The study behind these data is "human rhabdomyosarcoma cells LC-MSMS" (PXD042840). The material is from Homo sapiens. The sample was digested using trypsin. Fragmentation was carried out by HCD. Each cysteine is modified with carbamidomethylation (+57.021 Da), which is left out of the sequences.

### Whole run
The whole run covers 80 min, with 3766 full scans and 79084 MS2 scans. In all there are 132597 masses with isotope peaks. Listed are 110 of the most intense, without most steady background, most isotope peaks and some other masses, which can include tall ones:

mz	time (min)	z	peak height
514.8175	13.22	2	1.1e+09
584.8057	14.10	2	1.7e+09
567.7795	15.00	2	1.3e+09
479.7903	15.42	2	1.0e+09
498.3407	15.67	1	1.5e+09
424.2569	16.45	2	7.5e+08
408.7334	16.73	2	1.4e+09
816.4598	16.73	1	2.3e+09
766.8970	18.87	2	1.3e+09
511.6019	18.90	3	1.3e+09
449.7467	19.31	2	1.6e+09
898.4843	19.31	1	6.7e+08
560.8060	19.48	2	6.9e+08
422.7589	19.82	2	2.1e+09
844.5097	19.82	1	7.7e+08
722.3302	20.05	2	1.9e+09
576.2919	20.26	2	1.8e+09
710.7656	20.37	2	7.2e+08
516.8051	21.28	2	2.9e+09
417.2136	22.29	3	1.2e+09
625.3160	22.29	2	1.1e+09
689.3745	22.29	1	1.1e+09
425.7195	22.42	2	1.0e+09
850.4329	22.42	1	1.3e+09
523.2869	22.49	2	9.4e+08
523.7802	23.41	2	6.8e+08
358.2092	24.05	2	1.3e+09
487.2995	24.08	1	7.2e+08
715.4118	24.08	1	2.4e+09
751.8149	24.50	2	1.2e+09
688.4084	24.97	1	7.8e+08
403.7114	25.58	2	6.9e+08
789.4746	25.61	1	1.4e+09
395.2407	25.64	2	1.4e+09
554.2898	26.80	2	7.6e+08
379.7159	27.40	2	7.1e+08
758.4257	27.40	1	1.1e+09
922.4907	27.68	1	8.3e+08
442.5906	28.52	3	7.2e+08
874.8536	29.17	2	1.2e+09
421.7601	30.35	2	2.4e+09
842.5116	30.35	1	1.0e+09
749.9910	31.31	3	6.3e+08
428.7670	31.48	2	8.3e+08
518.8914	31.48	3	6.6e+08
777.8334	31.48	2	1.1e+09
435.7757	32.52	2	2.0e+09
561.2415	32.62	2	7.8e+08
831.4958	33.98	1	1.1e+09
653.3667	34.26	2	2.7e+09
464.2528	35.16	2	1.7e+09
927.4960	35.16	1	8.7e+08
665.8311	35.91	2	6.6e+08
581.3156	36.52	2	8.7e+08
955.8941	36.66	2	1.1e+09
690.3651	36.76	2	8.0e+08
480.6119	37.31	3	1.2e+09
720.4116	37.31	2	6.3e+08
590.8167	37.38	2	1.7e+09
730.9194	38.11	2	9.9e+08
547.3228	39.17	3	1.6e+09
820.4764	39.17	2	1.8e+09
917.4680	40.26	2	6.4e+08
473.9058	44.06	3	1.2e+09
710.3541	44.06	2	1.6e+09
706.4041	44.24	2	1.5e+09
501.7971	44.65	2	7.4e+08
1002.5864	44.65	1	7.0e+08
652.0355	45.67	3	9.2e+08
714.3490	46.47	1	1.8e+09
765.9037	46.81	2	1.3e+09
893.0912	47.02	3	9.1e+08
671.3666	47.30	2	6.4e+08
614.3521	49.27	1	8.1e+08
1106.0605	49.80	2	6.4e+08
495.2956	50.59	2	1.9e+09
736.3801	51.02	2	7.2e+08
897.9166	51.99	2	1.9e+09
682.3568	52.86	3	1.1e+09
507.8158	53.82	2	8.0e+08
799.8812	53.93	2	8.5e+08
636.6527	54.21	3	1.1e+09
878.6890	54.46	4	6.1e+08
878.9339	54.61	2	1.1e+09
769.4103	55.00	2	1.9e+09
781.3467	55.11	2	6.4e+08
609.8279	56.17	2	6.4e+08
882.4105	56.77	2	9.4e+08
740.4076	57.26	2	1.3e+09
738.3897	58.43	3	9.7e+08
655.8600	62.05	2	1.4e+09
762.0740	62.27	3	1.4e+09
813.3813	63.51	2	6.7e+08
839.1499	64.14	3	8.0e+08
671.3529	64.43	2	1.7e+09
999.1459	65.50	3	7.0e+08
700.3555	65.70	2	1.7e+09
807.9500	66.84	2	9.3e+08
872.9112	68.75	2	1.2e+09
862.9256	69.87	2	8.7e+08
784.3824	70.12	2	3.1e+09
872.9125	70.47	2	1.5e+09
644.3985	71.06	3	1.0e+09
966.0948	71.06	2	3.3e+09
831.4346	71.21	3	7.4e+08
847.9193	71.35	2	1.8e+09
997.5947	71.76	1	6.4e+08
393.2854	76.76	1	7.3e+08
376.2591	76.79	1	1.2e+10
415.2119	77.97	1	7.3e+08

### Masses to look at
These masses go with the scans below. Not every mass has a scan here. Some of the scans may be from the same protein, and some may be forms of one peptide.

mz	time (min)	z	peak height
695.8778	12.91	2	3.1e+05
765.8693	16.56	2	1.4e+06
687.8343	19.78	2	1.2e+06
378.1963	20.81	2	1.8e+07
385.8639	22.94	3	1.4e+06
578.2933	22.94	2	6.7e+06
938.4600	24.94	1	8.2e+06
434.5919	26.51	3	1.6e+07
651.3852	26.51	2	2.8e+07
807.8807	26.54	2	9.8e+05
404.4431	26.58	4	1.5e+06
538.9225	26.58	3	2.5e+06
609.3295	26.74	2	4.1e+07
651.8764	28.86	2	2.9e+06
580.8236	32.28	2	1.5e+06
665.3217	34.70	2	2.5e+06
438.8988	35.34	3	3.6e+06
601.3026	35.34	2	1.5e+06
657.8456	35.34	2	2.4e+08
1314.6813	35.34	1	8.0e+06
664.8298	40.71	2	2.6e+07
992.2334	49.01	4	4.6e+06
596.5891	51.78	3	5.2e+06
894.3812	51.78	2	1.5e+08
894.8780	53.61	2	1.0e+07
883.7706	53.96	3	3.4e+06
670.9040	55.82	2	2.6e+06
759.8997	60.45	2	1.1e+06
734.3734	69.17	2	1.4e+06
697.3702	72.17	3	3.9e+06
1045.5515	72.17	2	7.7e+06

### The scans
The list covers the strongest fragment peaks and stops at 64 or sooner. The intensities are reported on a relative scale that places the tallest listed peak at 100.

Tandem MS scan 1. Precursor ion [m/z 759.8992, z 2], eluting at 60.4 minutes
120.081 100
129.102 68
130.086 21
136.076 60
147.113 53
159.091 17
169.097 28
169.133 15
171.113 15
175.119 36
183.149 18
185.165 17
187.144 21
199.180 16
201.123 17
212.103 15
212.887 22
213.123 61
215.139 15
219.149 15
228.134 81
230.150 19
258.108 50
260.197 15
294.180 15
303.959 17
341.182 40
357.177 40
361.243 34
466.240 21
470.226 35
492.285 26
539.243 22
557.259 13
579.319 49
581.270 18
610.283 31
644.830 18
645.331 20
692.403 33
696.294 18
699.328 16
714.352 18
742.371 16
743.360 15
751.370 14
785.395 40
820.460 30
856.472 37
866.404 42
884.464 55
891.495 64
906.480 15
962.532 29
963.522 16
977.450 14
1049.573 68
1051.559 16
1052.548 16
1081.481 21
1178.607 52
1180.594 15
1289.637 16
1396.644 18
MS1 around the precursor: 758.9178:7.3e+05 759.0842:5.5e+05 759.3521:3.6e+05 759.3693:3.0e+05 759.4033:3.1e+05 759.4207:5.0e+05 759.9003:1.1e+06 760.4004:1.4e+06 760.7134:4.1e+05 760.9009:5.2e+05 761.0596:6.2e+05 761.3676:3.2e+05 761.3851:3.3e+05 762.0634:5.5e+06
Assigned peaks:
- y1-H2O, 129.10
- y1-NH3, 130.09
- y1, 147.11
- TL-CO internal, 187.14
- LS internal, 201.12
- b2, 213.12
- TL internal, 215.14
- VQ internal, 228.13
- QE internal, 258.11
- y2, 260.20
- b3, 341.18
- VQE internal, 357.18
- y3, 361.24
- b4, 470.23
- y4, 492.29
- b5-H2O, 539.24
- b5, 557.26
- y5, 579.32
- b6-H2O, 610.28
- y12-H2O^2+, 644.83
- y12-NH3^2+, 645.33
- y6, 692.40
- b7, 699.33
- y7, 820.46
- y8, 891.50
- y9, 962.53
- y10, 1049.57
- y11, 1178.61
- y12-NH3, 1289.64
Top hit: [Acetyl]-AVQESAAQLSMTLK, 0.99
From: E3 ubiquitin-protein transferase MAEA (MAEA, Q7L5Y9)

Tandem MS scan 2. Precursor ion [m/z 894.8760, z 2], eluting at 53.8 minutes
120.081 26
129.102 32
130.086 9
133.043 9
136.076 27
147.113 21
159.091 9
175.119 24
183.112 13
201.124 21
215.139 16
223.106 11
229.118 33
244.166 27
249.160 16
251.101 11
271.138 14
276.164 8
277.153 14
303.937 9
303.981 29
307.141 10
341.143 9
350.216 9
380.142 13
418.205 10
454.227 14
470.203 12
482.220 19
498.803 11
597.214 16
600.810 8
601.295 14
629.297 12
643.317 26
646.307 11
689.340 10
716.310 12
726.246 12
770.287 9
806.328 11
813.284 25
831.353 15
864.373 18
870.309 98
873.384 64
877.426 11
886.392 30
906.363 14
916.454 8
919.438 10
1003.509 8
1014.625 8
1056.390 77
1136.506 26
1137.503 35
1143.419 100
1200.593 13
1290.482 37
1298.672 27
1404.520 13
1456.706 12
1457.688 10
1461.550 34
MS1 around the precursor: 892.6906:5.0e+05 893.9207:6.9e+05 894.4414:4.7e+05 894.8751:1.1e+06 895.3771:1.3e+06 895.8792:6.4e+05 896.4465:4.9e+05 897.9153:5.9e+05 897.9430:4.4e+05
Assigned peaks: none made
Top hit: unknown

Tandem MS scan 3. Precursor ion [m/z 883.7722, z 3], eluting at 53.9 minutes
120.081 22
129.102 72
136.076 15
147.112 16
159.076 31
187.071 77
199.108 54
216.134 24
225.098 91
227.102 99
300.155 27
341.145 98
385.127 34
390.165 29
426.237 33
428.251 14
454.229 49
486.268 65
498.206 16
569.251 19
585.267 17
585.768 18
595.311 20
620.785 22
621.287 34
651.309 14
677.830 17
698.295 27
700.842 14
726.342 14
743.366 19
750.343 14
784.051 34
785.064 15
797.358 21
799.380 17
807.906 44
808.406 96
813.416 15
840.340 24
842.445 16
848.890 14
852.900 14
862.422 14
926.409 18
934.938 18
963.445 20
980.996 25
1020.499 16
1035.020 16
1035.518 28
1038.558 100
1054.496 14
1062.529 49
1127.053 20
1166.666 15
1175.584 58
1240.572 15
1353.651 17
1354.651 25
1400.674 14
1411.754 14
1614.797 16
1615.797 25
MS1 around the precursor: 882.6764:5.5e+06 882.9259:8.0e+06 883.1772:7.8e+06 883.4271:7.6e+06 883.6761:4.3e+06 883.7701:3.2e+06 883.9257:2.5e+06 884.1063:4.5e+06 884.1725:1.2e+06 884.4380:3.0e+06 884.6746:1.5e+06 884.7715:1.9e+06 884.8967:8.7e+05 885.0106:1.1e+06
Assigned peaks:
- imm(F), 120.08
- y1-H2O, 129.10
- imm(Y), 136.08
- y1, 147.11
- a2, 159.08
- b2, 187.07
- b3, 300.16
- EPN internal, 341.15
- PEY internal, 390.17
- VQEP internal, 454.23
- y4, 486.27
- y6-NH3, 726.34
- y6, 743.37
- y20^3+, 784.05
- b14-H2O^2+, 797.36
- y14^2+, 813.42
- y7, 842.45
- y17^2+, 981.00
- y9, 1038.56
- y18^2+, 1062.53
- y19^2+, 1127.05
- y10, 1166.67
- y20^2+, 1175.58
- y12, 1411.75
Top hit: DALPEYSTFDVNMKPVVQEPNQK, 0.99
From: Large ribosomal subunit protein bL19m (MRPL19, P49406)

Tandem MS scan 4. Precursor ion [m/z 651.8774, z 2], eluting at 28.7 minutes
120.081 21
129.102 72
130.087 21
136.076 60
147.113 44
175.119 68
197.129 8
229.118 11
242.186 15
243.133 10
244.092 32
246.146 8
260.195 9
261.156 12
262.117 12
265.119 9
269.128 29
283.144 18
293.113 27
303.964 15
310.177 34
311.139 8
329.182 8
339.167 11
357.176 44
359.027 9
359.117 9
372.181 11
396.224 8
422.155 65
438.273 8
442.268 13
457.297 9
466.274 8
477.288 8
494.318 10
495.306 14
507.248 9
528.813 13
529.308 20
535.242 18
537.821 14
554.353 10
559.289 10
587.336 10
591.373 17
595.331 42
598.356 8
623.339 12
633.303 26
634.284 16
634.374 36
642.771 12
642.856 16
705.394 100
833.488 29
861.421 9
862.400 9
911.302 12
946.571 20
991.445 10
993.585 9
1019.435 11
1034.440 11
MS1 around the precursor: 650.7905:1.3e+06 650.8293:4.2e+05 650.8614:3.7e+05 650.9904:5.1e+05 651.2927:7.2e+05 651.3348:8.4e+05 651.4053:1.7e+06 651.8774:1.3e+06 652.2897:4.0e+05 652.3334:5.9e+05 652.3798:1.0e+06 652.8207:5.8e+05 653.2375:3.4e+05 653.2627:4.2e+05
Assigned peaks:
- y1-H2O, 129.10
- y1-NH3, 130.09
- imm(Y), 136.08
- y1, 147.11
- b2, 229.12
- y2, 310.18
- a3, 329.18
- b3-H2O, 339.17
- b3, 357.18
- PGLQ internal, 396.22
- y9-NH3^2+, 529.31
- y9^2+, 537.82
- PGLQY internal, 559.29
- y10^2+, 595.33
- b5, 598.36
- y6, 705.39
- y7, 833.49
- y8, 946.57
Top hit: LN[Deamidated]QLKPGLQYK, 0.99
From: Interleukin enhancer-binding factor 3 (ILF3, Q12906)

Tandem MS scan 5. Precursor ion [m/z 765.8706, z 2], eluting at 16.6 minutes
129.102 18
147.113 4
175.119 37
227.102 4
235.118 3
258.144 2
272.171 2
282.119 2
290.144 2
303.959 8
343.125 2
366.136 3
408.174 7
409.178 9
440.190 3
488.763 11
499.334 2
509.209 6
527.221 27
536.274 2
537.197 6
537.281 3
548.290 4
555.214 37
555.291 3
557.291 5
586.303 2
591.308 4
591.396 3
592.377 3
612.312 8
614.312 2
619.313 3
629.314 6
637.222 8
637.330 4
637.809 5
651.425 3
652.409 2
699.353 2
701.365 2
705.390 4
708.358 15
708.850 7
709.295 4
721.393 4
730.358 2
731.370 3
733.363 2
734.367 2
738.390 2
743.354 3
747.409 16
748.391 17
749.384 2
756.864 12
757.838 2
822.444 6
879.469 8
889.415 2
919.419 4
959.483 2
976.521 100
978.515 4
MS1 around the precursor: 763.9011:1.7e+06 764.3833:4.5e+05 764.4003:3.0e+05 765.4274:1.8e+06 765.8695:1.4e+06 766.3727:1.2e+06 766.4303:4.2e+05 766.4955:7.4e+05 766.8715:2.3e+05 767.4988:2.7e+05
Assigned peaks:
- y1, 175.12
- P[Oxidation]P[Oxidation] internal, 227.10
- HP internal, 235.12
- y2, 272.17
- SGH internal, 282.12
- b4-H2O, 343.13
- y10^2+, 488.76
- a6, 527.22
- b6-H2O, 537.20
- b6, 555.21
- y5, 555.29
- y11^2+, 557.29
- y6, 612.31
- y13^2+, 629.31
- y15-H2O^2+, 699.35
- y15^2+, 708.36
- b8, 709.30
- p-H2O^2+, 756.86
- y8, 822.44
- y9, 879.47
- b10, 919.42
- y10-NH3, 959.48
- y10, 976.52
Top hit: DGTSGHPGPIGP[Oxidation]P[Oxidation]GPR, 0.65; DGTSGHPGPIGPP[Oxidation]GP[Oxidation]R, 0.05
From: Collagen alpha-1(III) chain (COL3A1, P02461), if the peptide is right

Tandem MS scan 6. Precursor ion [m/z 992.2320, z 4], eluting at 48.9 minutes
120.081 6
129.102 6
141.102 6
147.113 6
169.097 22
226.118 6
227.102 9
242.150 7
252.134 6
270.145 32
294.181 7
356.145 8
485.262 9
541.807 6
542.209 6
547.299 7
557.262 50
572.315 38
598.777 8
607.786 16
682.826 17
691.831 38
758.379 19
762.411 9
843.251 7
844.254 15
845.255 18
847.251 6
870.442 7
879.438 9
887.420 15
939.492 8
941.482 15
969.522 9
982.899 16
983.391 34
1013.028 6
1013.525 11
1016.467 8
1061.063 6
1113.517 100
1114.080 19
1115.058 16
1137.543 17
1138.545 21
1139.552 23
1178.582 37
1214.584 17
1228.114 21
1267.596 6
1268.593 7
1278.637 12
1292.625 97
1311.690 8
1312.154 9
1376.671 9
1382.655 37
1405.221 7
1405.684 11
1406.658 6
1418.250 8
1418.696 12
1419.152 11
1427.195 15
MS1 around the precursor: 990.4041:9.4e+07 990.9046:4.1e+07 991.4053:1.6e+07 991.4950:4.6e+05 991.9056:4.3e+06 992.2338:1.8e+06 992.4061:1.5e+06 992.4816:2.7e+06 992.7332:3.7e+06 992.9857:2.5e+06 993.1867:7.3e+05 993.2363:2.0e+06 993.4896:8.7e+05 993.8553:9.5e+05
Assigned peaks:
- imm(F), 120.08
- PA-CO internal, 141.10
- PA internal, 169.10
- QP internal, 226.12
- PE internal, 227.10
- PAT-H2O internal, 252.13
- PAT internal, 270.15
- PEE internal, 356.15
- b8^2+, 485.26
- b9^2+, 541.81
- PEEGE internal, 542.21
- b4, 547.30
- y10^2+, 557.26
- y5, 572.32
- y11-H2O^2+, 598.78
- y11^2+, 607.79
- y13-H2O^2+, 682.83
- y13^2+, 691.83
- y7, 758.38
- b13^2+, 762.41
- b7, 870.44
- y8, 887.42
- b16^2+, 939.49
- b8, 969.52
- b17^2+, 1013.03
- b17^2+ isotope, 1013.53
- y9, 1016.47
- y10, 1113.52
- b20^2+, 1178.58
- b21^2+, 1228.11
- y12-H2O, 1267.60
- y12-NH3, 1268.59
- b22^2+, 1292.63
- b24^2+, 1376.67
- y13, 1382.66
- b25-NH3^2+, 1418.70
- b25^2+, 1427.20
Top hit: RYVQPPEVIGPMRPEQFSDEVEPATPEEGEPATQR, 0.90
From: G antigen 5 (GAGE5, Q13069) (or a close relative)

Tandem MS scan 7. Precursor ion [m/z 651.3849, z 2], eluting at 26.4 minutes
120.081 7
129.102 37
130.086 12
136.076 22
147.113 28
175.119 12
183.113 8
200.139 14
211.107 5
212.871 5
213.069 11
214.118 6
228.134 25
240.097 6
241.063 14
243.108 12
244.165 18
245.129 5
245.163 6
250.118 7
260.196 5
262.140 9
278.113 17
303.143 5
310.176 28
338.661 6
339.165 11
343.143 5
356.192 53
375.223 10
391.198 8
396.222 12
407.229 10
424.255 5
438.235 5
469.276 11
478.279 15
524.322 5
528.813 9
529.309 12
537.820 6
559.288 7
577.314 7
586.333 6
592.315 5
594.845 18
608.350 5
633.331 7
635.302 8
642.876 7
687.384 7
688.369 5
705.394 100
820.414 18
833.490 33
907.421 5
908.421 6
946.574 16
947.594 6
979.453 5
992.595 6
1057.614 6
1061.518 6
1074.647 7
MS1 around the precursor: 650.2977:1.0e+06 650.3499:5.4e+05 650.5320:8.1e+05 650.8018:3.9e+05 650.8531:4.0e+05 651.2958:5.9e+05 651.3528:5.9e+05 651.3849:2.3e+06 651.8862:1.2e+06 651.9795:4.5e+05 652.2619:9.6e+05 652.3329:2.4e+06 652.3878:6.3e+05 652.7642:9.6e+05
Relative to scan 4, this peptide measures about 0.98 Da lighter. Shared peaks include scan 4's y1, y2, y6, y7, y8 and y9^2+. Moved by the same mass, divided by the ion's charge: that scan's b2 to 228.13, b3 to 356.19, y10^2+ to 594.85.
Assigned peaks:
- y1-H2O, 129.10
- y1-NH3, 130.09
- imm(Y), 136.08
- y1, 147.11
- a2, 200.14
- b2-NH3, 211.11
- b2, 228.13
- NQ internal, 243.11
- y2, 310.18
- b3-NH3, 339.17
- b3, 356.19
- PGLQ internal, 396.22
- b8-NH3^2+, 424.26
- y3, 438.24
- b4, 469.28
- y9-NH3^2+, 529.31
- y9^2+, 537.82
- PGLQY internal, 559.29
- y10-NH3^2+, 586.33
- y10^2+, 594.85
- y5, 608.35
- p-NH3^2+, 642.88
- y6-NH3, 688.37
- y6, 705.39
- y7, 833.49
- y8, 946.57
- b9, 992.60
- y9-NH3, 1057.61
Top hit: LNQLKPGLQYK, 0.99
From: Interleukin enhancer-binding factor 3 (ILF3, Q12906)

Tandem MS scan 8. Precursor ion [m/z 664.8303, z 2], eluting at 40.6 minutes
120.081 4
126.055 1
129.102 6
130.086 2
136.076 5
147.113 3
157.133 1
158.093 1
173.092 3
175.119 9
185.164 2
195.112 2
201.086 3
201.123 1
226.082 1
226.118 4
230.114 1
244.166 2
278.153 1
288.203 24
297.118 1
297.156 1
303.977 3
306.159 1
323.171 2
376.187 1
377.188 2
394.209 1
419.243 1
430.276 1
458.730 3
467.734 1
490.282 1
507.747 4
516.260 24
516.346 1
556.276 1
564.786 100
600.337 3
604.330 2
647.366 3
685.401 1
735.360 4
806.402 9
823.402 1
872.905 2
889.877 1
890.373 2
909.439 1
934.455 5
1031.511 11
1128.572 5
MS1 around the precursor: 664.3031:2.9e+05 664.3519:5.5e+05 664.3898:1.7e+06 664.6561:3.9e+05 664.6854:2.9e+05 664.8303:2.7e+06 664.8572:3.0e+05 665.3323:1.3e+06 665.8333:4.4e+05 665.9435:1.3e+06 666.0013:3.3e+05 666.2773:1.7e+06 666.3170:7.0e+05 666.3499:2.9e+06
Assigned peaks:
- y1-NH3, 158.09
- a2, 173.09
- y1, 175.12
- PP internal, 195.11
- b2, 201.09
- PQ internal, 226.12
- PQA internal, 297.16
- y2, 306.16
- PPQ internal, 323.17
- PPQA internal, 394.21
- y3, 419.24
- y8^2+, 467.73
- y4, 490.28
- y9-NH3^2+, 507.75
- y9^2+, 516.26
- y10-NH3^2+, 556.28
- y10^2+, 564.79
- y5, 604.33
- y6, 735.36
- y7, 806.40
- y8, 934.46
- y9, 1031.51
- y10, 1128.57
Top hit: AEPPQAMNALMR, 0.99
From: Interleukin enhancer-binding factor 3 (ILF3, Q12906)

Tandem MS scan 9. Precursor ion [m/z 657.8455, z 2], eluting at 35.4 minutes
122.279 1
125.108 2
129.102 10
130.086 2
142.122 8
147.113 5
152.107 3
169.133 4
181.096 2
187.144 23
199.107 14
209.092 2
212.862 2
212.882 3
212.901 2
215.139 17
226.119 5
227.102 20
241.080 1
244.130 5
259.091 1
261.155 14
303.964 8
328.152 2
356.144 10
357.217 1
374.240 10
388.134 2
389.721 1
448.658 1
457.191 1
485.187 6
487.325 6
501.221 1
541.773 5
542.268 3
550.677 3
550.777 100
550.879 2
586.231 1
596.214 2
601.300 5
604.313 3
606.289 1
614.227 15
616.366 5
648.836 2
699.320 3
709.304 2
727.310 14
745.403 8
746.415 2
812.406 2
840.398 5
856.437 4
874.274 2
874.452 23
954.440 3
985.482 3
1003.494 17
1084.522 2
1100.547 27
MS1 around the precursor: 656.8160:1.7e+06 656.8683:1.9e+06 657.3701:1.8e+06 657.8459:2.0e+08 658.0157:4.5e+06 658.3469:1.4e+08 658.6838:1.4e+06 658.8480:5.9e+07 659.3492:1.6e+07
Assigned peaks:
- y1-H2O, 129.10
- y1-NH3, 130.09
- y1, 147.11
- TP-H2O internal, 181.10
- a2, 187.14
- TP internal, 199.11
- PE-H2O internal, 209.09
- b2, 215.14
- PE internal, 227.10
- EE-H2O internal, 241.08
- y2-NH3, 244.13
- EE internal, 259.09
- y2, 261.16
- TPE internal, 328.15
- PEE internal, 356.14
- y3-NH3, 357.22
- y3, 374.24
- EEE internal, 388.13
- TPEE internal, 457.19
- PEEE internal, 485.19
- y4, 487.33
- EEEI internal, 501.22
- y9-H2O^2+, 541.77
- y9-NH3^2+, 542.27
- y9^2+, 550.78
- y10^2+, 601.30
- PEEEE internal, 614.23
- y5, 616.37
- p-H2O^2+, 648.84
- b6, 699.32
- PEEEEI internal, 727.31
- y6, 745.40
- y7-H2O, 856.44
- y7, 874.45
- y8-H2O, 985.48
- y8, 1003.49
- y9, 1100.55
Top hit: LTPEEEEILNK, 0.99
From: Small ribosomal subunit protein eS8 (RPS8, P62241)

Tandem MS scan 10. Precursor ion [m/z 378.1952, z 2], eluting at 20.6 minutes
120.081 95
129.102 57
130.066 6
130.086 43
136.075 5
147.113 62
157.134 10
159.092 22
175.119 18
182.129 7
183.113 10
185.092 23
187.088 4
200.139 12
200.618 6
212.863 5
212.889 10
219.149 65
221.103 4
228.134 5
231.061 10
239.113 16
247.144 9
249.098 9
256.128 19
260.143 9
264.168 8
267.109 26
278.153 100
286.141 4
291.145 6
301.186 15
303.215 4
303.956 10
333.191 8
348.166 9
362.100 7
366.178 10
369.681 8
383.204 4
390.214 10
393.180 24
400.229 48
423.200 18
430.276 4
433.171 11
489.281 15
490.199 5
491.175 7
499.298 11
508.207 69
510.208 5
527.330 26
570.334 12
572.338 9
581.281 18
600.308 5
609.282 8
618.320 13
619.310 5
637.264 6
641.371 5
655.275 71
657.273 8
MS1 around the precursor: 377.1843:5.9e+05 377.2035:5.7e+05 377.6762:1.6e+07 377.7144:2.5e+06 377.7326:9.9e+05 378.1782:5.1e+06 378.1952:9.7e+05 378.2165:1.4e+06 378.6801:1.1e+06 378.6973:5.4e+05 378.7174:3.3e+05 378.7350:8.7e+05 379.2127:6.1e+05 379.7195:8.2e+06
Assigned peaks:
- y1, 175.12
- y3, 333.19
- b3-H2O, 348.17
- b3, 366.18
- p-NH3^2+, 369.68
- y4, 390.21
- b4, 423.20
- y6-H2O, 600.31
- y6, 618.32
Top hit: HDLGSAR, 0.85
From: Isoform 4 of Succinate dehydrogenase [ubiquinone] cytochrome b small subunit, mitochondrial (SDHD, O14521-4)

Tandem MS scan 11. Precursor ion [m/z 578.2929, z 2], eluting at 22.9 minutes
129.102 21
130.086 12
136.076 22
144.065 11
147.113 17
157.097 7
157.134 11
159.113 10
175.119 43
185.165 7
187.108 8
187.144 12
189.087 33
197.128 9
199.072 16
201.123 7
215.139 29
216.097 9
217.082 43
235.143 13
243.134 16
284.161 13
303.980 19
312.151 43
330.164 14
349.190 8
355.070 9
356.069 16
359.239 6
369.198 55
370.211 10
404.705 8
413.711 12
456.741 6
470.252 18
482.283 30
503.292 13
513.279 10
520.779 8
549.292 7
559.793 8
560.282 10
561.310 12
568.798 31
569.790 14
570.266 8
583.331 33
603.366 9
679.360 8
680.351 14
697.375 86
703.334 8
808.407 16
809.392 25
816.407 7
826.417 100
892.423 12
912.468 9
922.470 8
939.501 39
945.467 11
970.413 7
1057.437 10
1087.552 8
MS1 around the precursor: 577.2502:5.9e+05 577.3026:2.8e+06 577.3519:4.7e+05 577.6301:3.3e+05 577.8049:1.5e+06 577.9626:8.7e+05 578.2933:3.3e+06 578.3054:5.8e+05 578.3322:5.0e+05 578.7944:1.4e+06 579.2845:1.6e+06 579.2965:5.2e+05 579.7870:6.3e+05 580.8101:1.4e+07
Assigned peaks:
- y1, 175.12
- TL-CO internal, 187.14
- a2, 189.09
- TL-H2O internal, 197.13
- b2-H2O, 199.07
- TL internal, 215.14
- NT internal, 216.10
- b2, 217.08
- LE internal, 243.13
- b3-H2O, 312.15
- b3, 330.16
- y6^2+, 349.19
- y3, 369.20
- y7-H2O^2+, 404.71
- y7^2+, 413.71
- y8^2+, 470.25
- y4, 482.28
- y9^2+, 520.78
- y5, 583.33
- y6-H2O, 679.36
- y6-NH3, 680.35
- y6, 697.38
- y7-H2O, 808.41
- y7-NH3, 809.39
- y7, 826.42
- y8-NH3, 922.47
- y8, 939.50
Top hit: DTLENTIGHR, 0.99
From: Enoyl-CoA delta isomerase 1, mitochondrial (ECI1, P42126)

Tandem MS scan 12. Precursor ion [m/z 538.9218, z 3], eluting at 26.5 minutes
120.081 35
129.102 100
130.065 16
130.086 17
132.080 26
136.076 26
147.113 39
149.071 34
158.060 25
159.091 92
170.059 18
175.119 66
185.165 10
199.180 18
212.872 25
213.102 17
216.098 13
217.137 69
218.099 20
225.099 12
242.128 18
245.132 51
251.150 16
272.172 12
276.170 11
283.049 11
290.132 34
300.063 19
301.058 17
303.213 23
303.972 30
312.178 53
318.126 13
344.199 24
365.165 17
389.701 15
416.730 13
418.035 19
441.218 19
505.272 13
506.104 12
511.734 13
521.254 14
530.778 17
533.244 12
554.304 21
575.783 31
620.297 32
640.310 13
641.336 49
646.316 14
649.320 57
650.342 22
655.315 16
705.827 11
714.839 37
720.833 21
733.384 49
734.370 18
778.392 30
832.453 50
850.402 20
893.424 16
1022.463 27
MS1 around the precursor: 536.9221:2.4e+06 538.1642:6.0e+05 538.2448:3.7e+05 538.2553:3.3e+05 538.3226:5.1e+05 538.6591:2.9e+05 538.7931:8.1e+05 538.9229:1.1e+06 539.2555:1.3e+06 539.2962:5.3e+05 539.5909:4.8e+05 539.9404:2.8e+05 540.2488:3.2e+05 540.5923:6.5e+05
Assigned peaks:
- imm(F), 120.08
- imm(W), 159.09
- y1, 175.12
- a2, 290.13
- y2, 312.18
- b2, 318.13
- y6^2+, 389.70
- y3, 441.22
- y8^2+, 511.73
- p-NH3^3+, 533.24
- y4, 554.30
- y9^2+, 575.78
- y10-H2O^2+, 640.31
- y5, 641.34
- y10^2+, 649.32
- y11-H2O^2+, 705.83
- y11^2+, 714.84
- y6, 778.39
- y7, 893.42
- y8, 1022.46
Top hit: WMFKEDHSLEHR, 0.99
From: Gamma-aminobutyric acid receptor-associated protein-like 2 (GABARAPL2, P60520)
Looks chimeric with: MLVLDSDKR [z=2] - b2 245.13, y2 303.21, b3 344.20, y4 505.27, y5 620.30, y6 733.38, y7 832.45

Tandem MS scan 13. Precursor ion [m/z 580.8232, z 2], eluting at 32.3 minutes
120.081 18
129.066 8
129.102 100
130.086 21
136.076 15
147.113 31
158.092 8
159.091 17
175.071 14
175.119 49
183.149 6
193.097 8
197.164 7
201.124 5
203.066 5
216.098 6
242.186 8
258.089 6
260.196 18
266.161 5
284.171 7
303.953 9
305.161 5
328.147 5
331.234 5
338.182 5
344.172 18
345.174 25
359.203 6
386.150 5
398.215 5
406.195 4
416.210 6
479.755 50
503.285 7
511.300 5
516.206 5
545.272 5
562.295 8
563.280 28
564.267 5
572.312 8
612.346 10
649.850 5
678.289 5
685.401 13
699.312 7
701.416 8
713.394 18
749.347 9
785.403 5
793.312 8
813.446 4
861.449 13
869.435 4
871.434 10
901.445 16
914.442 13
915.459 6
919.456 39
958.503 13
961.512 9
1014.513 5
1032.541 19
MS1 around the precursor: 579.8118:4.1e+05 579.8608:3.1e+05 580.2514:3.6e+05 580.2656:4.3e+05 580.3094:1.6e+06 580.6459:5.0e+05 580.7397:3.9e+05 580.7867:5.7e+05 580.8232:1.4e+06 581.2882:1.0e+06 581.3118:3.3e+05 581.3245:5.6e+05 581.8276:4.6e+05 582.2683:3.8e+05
Assigned peaks:
- y1-H2O, 129.10
- y1-NH3, 130.09
- y1, 147.11
- b2, 242.19
- y2, 260.20
- y4, 503.29
- p-NH3^2+, 572.31
- y6, 749.35
- b8, 901.45
- y8, 919.46
- y9, 1032.54
Top hit: KLGLMDNEIK, 0.99
From: Tumor necrosis factor receptor superfamily member 10B (TNFRSF10B, O14763)
Looks chimeric with: DSPCQLEALK [z=2] - b2 203.07, y3 331.23, y6 701.42, y7 861.45, y8 958.50

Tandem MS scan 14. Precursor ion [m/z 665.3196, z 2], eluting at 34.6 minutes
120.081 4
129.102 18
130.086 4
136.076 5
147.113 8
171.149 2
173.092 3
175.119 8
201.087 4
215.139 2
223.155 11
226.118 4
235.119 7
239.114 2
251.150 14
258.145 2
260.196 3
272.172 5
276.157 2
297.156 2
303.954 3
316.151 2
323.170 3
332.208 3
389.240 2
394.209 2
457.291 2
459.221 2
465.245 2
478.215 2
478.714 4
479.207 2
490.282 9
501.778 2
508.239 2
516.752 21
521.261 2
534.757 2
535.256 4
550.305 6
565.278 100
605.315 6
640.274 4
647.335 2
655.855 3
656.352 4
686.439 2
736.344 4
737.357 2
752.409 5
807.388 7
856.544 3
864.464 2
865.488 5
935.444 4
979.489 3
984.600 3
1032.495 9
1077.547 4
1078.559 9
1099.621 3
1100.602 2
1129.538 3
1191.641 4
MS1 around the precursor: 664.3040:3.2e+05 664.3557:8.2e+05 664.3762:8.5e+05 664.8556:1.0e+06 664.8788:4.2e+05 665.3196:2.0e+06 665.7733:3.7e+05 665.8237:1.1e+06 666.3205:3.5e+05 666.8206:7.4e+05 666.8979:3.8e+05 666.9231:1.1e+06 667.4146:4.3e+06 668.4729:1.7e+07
Compared with scan 8, the neutral mass is about 0.98 Da heavier. Recurring here: that scan's b2, y1 and y4. Shifted by that mass, divided by the ion's charge: scan 8's y6 to 736.34, y7 to 807.39, y8 to 935.44, y9 to 1032.50, y9^2+ to 516.75.
Assigned peaks:
- a2, 173.09
- y1, 175.12
- b2, 201.09
- PQ internal, 226.12
- PQA internal, 297.16
- PPQ internal, 323.17
- PPQA internal, 394.21
- y4, 490.28
- y9-NH3^2+, 508.24
- y9^2+, 516.75
- y10^2+, 565.28
- PPQAMN[Deamidated] internal, 640.27
- y6, 736.34
- y7, 807.39
- y8, 935.44
- y9, 1032.50
- y10, 1129.54
Top hit: AEPPQAMN[Deamidated]ALMR, 0.99
From: Interleukin enhancer-binding factor 3 (ILF3, Q12906)

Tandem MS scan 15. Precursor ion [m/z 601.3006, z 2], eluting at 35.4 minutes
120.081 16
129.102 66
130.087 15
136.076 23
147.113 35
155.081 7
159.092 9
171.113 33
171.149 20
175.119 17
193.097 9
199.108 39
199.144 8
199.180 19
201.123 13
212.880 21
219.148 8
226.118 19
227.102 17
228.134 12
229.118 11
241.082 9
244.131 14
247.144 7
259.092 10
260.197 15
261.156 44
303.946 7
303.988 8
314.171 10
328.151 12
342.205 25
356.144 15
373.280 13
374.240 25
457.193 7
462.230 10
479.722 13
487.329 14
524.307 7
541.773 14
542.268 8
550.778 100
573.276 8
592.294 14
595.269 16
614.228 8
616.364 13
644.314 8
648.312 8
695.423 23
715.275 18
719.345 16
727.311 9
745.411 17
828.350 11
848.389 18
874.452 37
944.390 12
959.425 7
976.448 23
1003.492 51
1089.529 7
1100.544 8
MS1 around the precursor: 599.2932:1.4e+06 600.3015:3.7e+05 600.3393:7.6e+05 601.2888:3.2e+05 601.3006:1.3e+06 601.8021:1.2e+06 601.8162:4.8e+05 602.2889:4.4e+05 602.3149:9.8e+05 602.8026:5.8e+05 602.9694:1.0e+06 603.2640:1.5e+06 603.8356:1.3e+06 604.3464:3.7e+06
Compared with scan 9, the neutral mass is about 113.09 Da lighter. The two peak together, so the shorter may have broken off the longer in the ion source. Recurring here: that scan's y3, y4, y5, y6, y7, y8, y9 and y9^2+.
Assigned peaks:
- y1-H2O, 129.10
- y1-NH3, 130.09
- y1, 147.11
- a2, 171.11
- b2, 199.11
- PE internal, 227.10
- LN internal, 228.13
- EE-H2O internal, 241.08
- y2-NH3, 244.13
- EE internal, 259.09
- y2, 261.16
- b3, 328.15
- PEE internal, 356.14
- y3, 374.24
- b4, 457.19
- y4, 487.33
- y9-H2O^2+, 541.77
- y9-NH3^2+, 542.27
- y9^2+, 550.78
- p-H2O^2+, 592.29
- PEEEE internal, 614.23
- y5, 616.36
- b6, 715.28
- PEEEEI internal, 727.31
- y6, 745.41
- y7, 874.45
- y8, 1003.49
- y9, 1100.54
Top hit: TPEEEEILNK, 0.99
From: Small ribosomal subunit protein eS8 (RPS8, P62241)

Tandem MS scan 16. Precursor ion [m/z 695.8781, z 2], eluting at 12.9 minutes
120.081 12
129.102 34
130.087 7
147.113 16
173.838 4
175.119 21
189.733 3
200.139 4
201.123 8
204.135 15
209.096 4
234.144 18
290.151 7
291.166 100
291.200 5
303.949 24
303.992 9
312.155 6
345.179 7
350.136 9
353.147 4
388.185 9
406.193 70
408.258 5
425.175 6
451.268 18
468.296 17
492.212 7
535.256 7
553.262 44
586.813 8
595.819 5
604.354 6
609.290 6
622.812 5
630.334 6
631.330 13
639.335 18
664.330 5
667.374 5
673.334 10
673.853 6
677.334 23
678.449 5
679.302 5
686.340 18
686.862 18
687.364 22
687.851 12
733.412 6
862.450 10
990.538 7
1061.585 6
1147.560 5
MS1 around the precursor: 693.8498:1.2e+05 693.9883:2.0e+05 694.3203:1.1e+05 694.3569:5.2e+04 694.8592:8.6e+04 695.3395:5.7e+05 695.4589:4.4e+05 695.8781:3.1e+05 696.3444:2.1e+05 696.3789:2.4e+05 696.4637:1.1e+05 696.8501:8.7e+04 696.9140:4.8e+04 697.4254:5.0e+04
Assigned peaks:
- y1-H2O, 129.10
- y1-NH3, 130.09
- y1, 147.11
- b2, 201.12
- y2, 234.14
- b3-H2O, 312.16
- y3-H2O, 345.18
- y10-H2O^2+, 586.81
- y10^2+, 595.82
- b11^2+, 622.81
- y11-H2O^2+, 630.33
- y11^2+, 639.34
- p-H2O^2+, 686.86
- p-NH3^2+, 687.36
- y6, 733.41
- y7, 862.45
- y8, 990.54
- y9, 1061.59
Top hit: ISEAKEELKESK, 0.99
From: M-phase phosphoprotein 8 (MPHOSPH8, Q99549)

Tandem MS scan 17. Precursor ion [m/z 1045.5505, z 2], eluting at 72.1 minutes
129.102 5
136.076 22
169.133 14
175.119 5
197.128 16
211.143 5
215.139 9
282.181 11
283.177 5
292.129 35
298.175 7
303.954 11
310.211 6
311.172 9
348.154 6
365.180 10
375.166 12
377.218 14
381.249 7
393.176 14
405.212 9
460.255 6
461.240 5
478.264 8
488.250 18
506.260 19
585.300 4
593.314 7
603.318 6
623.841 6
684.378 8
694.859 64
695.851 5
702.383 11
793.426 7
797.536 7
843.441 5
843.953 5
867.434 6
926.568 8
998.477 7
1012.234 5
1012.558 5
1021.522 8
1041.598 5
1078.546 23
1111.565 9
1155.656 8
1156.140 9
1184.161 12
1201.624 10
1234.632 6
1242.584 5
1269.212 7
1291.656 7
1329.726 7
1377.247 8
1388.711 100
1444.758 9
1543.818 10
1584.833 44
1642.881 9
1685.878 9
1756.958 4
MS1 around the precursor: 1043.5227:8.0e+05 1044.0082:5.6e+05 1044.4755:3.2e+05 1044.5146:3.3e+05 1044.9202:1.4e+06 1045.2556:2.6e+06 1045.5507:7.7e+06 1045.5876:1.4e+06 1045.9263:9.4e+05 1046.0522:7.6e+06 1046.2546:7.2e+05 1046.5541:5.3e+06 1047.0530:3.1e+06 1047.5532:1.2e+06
Assigned peaks:
- y1-H2O, 129.10
- imm(Y), 136.08
- PV-CO internal, 169.13
- PV internal, 197.13
- IT internal, 215.14
- b3, 292.13
- TPV internal, 298.18
- VPGG internal, 311.17
- a4, 377.22
- b4, 405.21
- a5, 478.26
- b5-H2O, 488.25
- b5, 506.26
- b6-H2O, 585.30
- y5, 593.31
- b6, 603.32
- b7-H2O, 684.38
- y14^2+, 694.86
- b7, 702.38
- y7, 793.43
- y17^2+, 843.44
- y9, 1021.52
- y10, 1078.55
- y12, 1234.63
- y13, 1291.66
- y14, 1388.71
- y16, 1584.83
- y17, 1685.88
Top hit: AGYITPVPGGVGPMTVAMLMK, 0.99
From: Bifunctional methylenetetrahydrofolate dehydrogenase/cyclohydrolase, mitochondrial (MTHFD2, P13995)

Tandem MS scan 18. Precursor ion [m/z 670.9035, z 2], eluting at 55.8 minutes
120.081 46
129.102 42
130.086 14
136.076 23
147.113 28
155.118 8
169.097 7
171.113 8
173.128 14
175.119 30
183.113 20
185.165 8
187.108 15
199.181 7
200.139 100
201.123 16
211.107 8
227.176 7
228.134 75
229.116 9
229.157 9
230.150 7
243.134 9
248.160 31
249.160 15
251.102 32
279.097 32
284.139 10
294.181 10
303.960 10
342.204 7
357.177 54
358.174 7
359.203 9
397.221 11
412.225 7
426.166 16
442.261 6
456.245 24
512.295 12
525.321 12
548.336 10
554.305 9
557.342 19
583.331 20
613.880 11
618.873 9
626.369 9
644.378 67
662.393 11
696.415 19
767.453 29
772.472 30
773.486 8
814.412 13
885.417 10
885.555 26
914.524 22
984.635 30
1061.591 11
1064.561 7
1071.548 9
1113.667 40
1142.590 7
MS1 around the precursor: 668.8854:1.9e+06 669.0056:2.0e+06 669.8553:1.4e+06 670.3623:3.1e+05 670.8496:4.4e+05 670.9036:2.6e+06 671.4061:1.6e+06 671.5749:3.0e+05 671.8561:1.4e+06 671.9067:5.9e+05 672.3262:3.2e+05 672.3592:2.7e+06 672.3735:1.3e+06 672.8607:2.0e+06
Assigned peaks:
- y1-H2O, 129.10
- y1-NH3, 130.09
- y1, 147.11
- a2, 200.14
- EV-CO internal, 201.12
- b2-NH3, 211.11
- b2, 228.13
- EV internal, 229.12
- y2-H2O, 230.15
- LE internal, 243.13
- y2, 248.16
- PW internal, 284.14
- LEV internal, 342.20
- b3, 357.18
- PWI internal, 397.22
- b4, 456.25
- IKPW internal, 525.32
- y9-H2O^2+, 548.34
- y9^2+, 557.34
- y10^2+, 613.88
- y5-H2O, 626.37
- y5, 644.38
- p-NH3^2+, 662.39
- y6, 772.47
- y7, 885.56
- y9, 1113.67
Top hit: NLEVIKPWITK, 0.99
From: Serine/arginine repetitive matrix protein 1 (SRRM1, Q8IYB3)

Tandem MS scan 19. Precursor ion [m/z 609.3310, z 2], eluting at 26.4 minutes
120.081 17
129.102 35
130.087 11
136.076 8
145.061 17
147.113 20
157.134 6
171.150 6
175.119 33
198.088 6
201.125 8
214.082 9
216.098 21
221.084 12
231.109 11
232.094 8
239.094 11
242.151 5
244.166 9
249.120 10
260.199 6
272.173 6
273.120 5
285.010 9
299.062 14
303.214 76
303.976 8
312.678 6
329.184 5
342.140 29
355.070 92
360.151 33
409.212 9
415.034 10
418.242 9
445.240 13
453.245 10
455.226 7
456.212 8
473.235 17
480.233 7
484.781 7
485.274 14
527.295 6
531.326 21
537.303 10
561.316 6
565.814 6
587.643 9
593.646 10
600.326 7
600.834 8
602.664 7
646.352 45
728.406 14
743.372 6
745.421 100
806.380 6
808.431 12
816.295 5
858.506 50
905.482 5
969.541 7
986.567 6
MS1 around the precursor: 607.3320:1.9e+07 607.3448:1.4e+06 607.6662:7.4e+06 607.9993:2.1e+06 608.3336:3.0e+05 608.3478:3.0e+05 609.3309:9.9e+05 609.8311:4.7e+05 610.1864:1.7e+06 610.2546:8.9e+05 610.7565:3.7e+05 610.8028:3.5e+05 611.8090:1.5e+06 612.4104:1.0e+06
Assigned peaks:
- b2, 145.06
- y1, 175.12
- SQ-H2O internal, 198.09
- b3-H2O, 214.08
- SQ internal, 216.10
- b3, 232.09
- QI internal, 242.15
- GSQ internal, 273.12
- y2, 303.21
- SQI internal, 329.18
- b4-H2O, 342.14
- b4, 360.15
- y3, 418.24
- a5, 445.24
- b5-H2O, 455.23
- b5-NH3, 456.21
- b5, 473.24
- y8-H2O^2+, 484.78
- y8-NH3^2+, 485.27
- y4, 531.33
- y9^2+, 537.30
- y10^2+, 565.81
- p-H2O^2+, 600.33
- y5, 646.35
- y6, 745.42
- y7, 858.51
- y8-NH3, 969.54
- y8, 986.57
Top hit: SGSQIVDIDKR, 0.99
From: Gamma-aminobutyric acid receptor-associated protein-like 2 (GABARAPL2, P60520)

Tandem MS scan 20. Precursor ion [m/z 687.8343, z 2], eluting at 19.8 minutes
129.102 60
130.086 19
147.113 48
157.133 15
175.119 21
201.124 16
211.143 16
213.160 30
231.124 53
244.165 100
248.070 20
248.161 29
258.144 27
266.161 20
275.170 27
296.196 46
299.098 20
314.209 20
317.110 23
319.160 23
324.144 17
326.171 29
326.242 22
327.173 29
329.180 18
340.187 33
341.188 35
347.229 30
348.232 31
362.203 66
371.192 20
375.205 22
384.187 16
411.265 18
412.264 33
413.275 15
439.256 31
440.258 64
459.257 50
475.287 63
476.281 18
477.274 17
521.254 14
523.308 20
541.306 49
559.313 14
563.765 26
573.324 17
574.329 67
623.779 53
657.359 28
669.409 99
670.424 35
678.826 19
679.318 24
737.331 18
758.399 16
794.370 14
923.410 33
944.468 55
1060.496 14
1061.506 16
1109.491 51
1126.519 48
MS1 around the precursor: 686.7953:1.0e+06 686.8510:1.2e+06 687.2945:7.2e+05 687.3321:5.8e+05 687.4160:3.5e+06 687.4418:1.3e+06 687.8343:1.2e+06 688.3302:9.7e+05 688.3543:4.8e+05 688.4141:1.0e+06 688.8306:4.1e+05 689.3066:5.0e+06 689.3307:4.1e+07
Assigned peaks:
- y1-H2O, 129.10
- y1-NH3, 130.09
- y1, 147.11
- y2-H2O, 258.14
- b2, 266.16
- y3-H2O, 329.18
- y5, 521.25
- y10^2+, 623.78
- p-H2O^2+, 678.83
- p-NH3^2+, 679.32
- y7, 737.33
- y8, 923.41
- y9, 1109.49
Top hit: KHWWTDSSAEK, 0.90
From: Collagen alpha-1(III) chain (COL3A1, P02461)
Looks chimeric with: GGDSIGETPTPGASK [z=2] - b4 317.11, y4 362.20, y5 459.26, y7 657.36, y8 758.40, y10 944.47

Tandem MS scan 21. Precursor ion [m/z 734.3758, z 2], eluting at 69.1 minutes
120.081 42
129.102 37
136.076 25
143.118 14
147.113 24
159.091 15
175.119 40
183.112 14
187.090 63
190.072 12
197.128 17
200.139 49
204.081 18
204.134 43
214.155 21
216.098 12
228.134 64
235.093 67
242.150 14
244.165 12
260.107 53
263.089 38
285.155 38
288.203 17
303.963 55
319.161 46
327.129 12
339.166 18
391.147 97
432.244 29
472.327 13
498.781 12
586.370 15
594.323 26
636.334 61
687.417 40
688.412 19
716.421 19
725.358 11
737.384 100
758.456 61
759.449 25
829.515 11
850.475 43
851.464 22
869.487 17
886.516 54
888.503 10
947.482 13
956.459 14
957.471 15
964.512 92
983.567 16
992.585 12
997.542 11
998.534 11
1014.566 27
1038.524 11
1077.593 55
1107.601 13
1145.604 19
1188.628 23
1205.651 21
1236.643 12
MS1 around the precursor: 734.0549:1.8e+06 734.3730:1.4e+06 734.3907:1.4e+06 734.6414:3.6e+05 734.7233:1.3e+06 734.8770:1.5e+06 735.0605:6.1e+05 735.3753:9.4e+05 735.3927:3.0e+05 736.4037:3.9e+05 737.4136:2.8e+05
Assigned peaks:
- imm(F), 120.08
- y1-H2O, 129.10
- y1, 147.11
- IN-CO internal, 200.14
- y2, 204.13
- QI-CO internal, 214.16
- IN internal, 228.13
- a2, 235.09
- QI internal, 242.15
- MQ internal, 260.11
- b2, 263.09
- y3, 319.16
- b3, 391.15
- y4, 432.24
- y11-H2O^2+, 594.32
- y6, 636.33
- p-H2O^2+, 725.36
- y7, 737.38
- y8, 850.48
- y9-NH3, 947.48
- y9, 964.51
- y10, 1077.59
- y11-NH3, 1188.63
- y11, 1205.65
Top hit: MMQINLTGFLN[Deamidated]GK, 0.99
From: Serine/arginine repetitive matrix protein 1 (SRRM1, Q8IYB3)

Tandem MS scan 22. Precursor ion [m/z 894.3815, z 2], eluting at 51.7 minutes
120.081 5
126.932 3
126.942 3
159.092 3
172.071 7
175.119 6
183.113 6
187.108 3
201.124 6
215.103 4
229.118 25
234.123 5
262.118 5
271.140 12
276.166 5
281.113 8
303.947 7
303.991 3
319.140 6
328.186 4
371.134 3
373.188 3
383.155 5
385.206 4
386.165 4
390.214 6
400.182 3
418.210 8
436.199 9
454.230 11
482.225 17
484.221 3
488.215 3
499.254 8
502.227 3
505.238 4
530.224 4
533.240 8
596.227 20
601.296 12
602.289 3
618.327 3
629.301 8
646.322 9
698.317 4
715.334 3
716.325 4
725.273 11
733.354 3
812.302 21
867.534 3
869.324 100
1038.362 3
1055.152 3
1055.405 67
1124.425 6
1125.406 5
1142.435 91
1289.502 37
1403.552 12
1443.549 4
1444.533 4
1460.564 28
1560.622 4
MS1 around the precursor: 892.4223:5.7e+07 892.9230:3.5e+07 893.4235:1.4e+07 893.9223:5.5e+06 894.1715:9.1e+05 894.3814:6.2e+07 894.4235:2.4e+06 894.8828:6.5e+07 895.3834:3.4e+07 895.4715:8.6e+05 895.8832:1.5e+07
Assigned peaks:
- imm(F), 120.08
- imm(W), 159.09
- GN internal, 172.07
- y1, 175.12
- DV-CO internal, 187.11
- a2, 201.12
- DV internal, 215.10
- b2, 229.12
- NF-CO internal, 234.12
- NF internal, 262.12
- VGN internal, 271.14
- y2, 276.17
- GNF internal, 319.14
- b3, 328.19
- b4, 385.21
- DVGN internal, 386.17
- VGNF internal, 418.21
- y3, 436.20
- b5-NH3, 482.23
- b5, 499.25
- y4, 596.23
- a6, 618.33
- b6, 646.32
- b7-H2O, 715.33
- b7-NH3, 716.33
- y5, 725.27
- b7, 733.35
- y6, 812.30
- y7, 869.32
- y8, 1055.41
- y9-H2O, 1124.43
- y9-NH3, 1125.41
- y9, 1142.44
- y10, 1289.50
- y11, 1403.55
- y12-NH3, 1443.55
- y12, 1460.56
Top hit: LDVGNFSWGSECCTR, 0.99
From: Small ribosomal subunit protein eS8 (RPS8, P62241)

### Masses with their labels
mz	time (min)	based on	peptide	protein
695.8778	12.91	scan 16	ISEAKEELKESK	MPHOSPH8
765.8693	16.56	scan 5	DGTSGHPGPIGP[Oxidation]P[Oxidation]GPR (uncertain)	COL3A1, if the peptide is right
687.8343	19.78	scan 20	KHWWTDSSAEK	COL3A1
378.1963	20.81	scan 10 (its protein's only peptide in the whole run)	HDLGSAR	SDHD (rests on one peptide)
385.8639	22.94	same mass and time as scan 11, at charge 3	DTLENTIGHR	ECI1
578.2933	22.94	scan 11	DTLENTIGHR	ECI1
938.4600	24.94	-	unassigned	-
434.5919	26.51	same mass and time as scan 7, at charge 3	LNQLKPGLQYK	ILF3
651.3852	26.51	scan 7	LNQLKPGLQYK	ILF3
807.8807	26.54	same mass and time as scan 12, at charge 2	WMFKEDHSLEHR	GABARAPL2
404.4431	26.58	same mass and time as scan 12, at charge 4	WMFKEDHSLEHR	GABARAPL2
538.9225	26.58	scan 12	WMFKEDHSLEHR	GABARAPL2
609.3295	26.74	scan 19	SGSQIVDIDKR	GABARAPL2
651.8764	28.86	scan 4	LN[Deamidated]QLKPGLQYK	ILF3
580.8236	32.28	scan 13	KLGLMDNEIK	TNFRSF10B
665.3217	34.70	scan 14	AEPPQAMN[Deamidated]ALMR	ILF3
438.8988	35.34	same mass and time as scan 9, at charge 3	LTPEEEEILNK	RPS8
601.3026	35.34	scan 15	TPEEEEILNK	RPS8
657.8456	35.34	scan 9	LTPEEEEILNK	RPS8
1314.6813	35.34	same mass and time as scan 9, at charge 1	LTPEEEEILNK	RPS8
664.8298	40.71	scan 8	AEPPQAMNALMR	ILF3
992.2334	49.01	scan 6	RYVQPPEVIGPMRPEQFSDEVEPATPEEGEPATQR	GAGE5 (or a close relative)
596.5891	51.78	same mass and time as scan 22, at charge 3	LDVGNFSWGSECCTR	RPS8
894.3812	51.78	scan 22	LDVGNFSWGSECCTR	RPS8
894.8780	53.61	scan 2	unassigned	-
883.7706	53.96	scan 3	DALPEYSTFDVNMKPVVQEPNQK	MRPL19
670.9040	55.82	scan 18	NLEVIKPWITK	SRRM1
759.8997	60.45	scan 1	[Acetyl]-AVQESAAQLSMTLK	MAEA
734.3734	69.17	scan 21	MMQINLTGFLN[Deamidated]GK	SRRM1
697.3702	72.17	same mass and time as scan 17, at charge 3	AGYITPVPGGVGPMTVAMLMK	MTHFD2
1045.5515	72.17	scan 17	AGYITPVPGGVGPMTVAMLMK	MTHFD2

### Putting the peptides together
- Scans 4, 7, 8 and 14: 2 peptides of Interleukin enhancer-binding factor 3 (ILF3, Q12906). These scans cover residues 397-419 of its 894 residues.
- Scans 9, 15 and 22: 3 peptides of Small ribosomal subunit protein eS8 (RPS8, P62241). These scans cover residues 60-74 and 129-139 of its 208 residues.
- Scans 12 and 19: 2 peptides of Gamma-aminobutyric acid receptor-associated protein-like 2 (GABARAPL2, P60520). These scans cover residues 3-14 and 37-47 of its 117 residues.
- Scans 18 and 21: 2 peptides of Serine/arginine repetitive matrix protein 1 (SRRM1, Q8IYB3). These scans cover residues 44-54 and 84-96 of its 904 residues.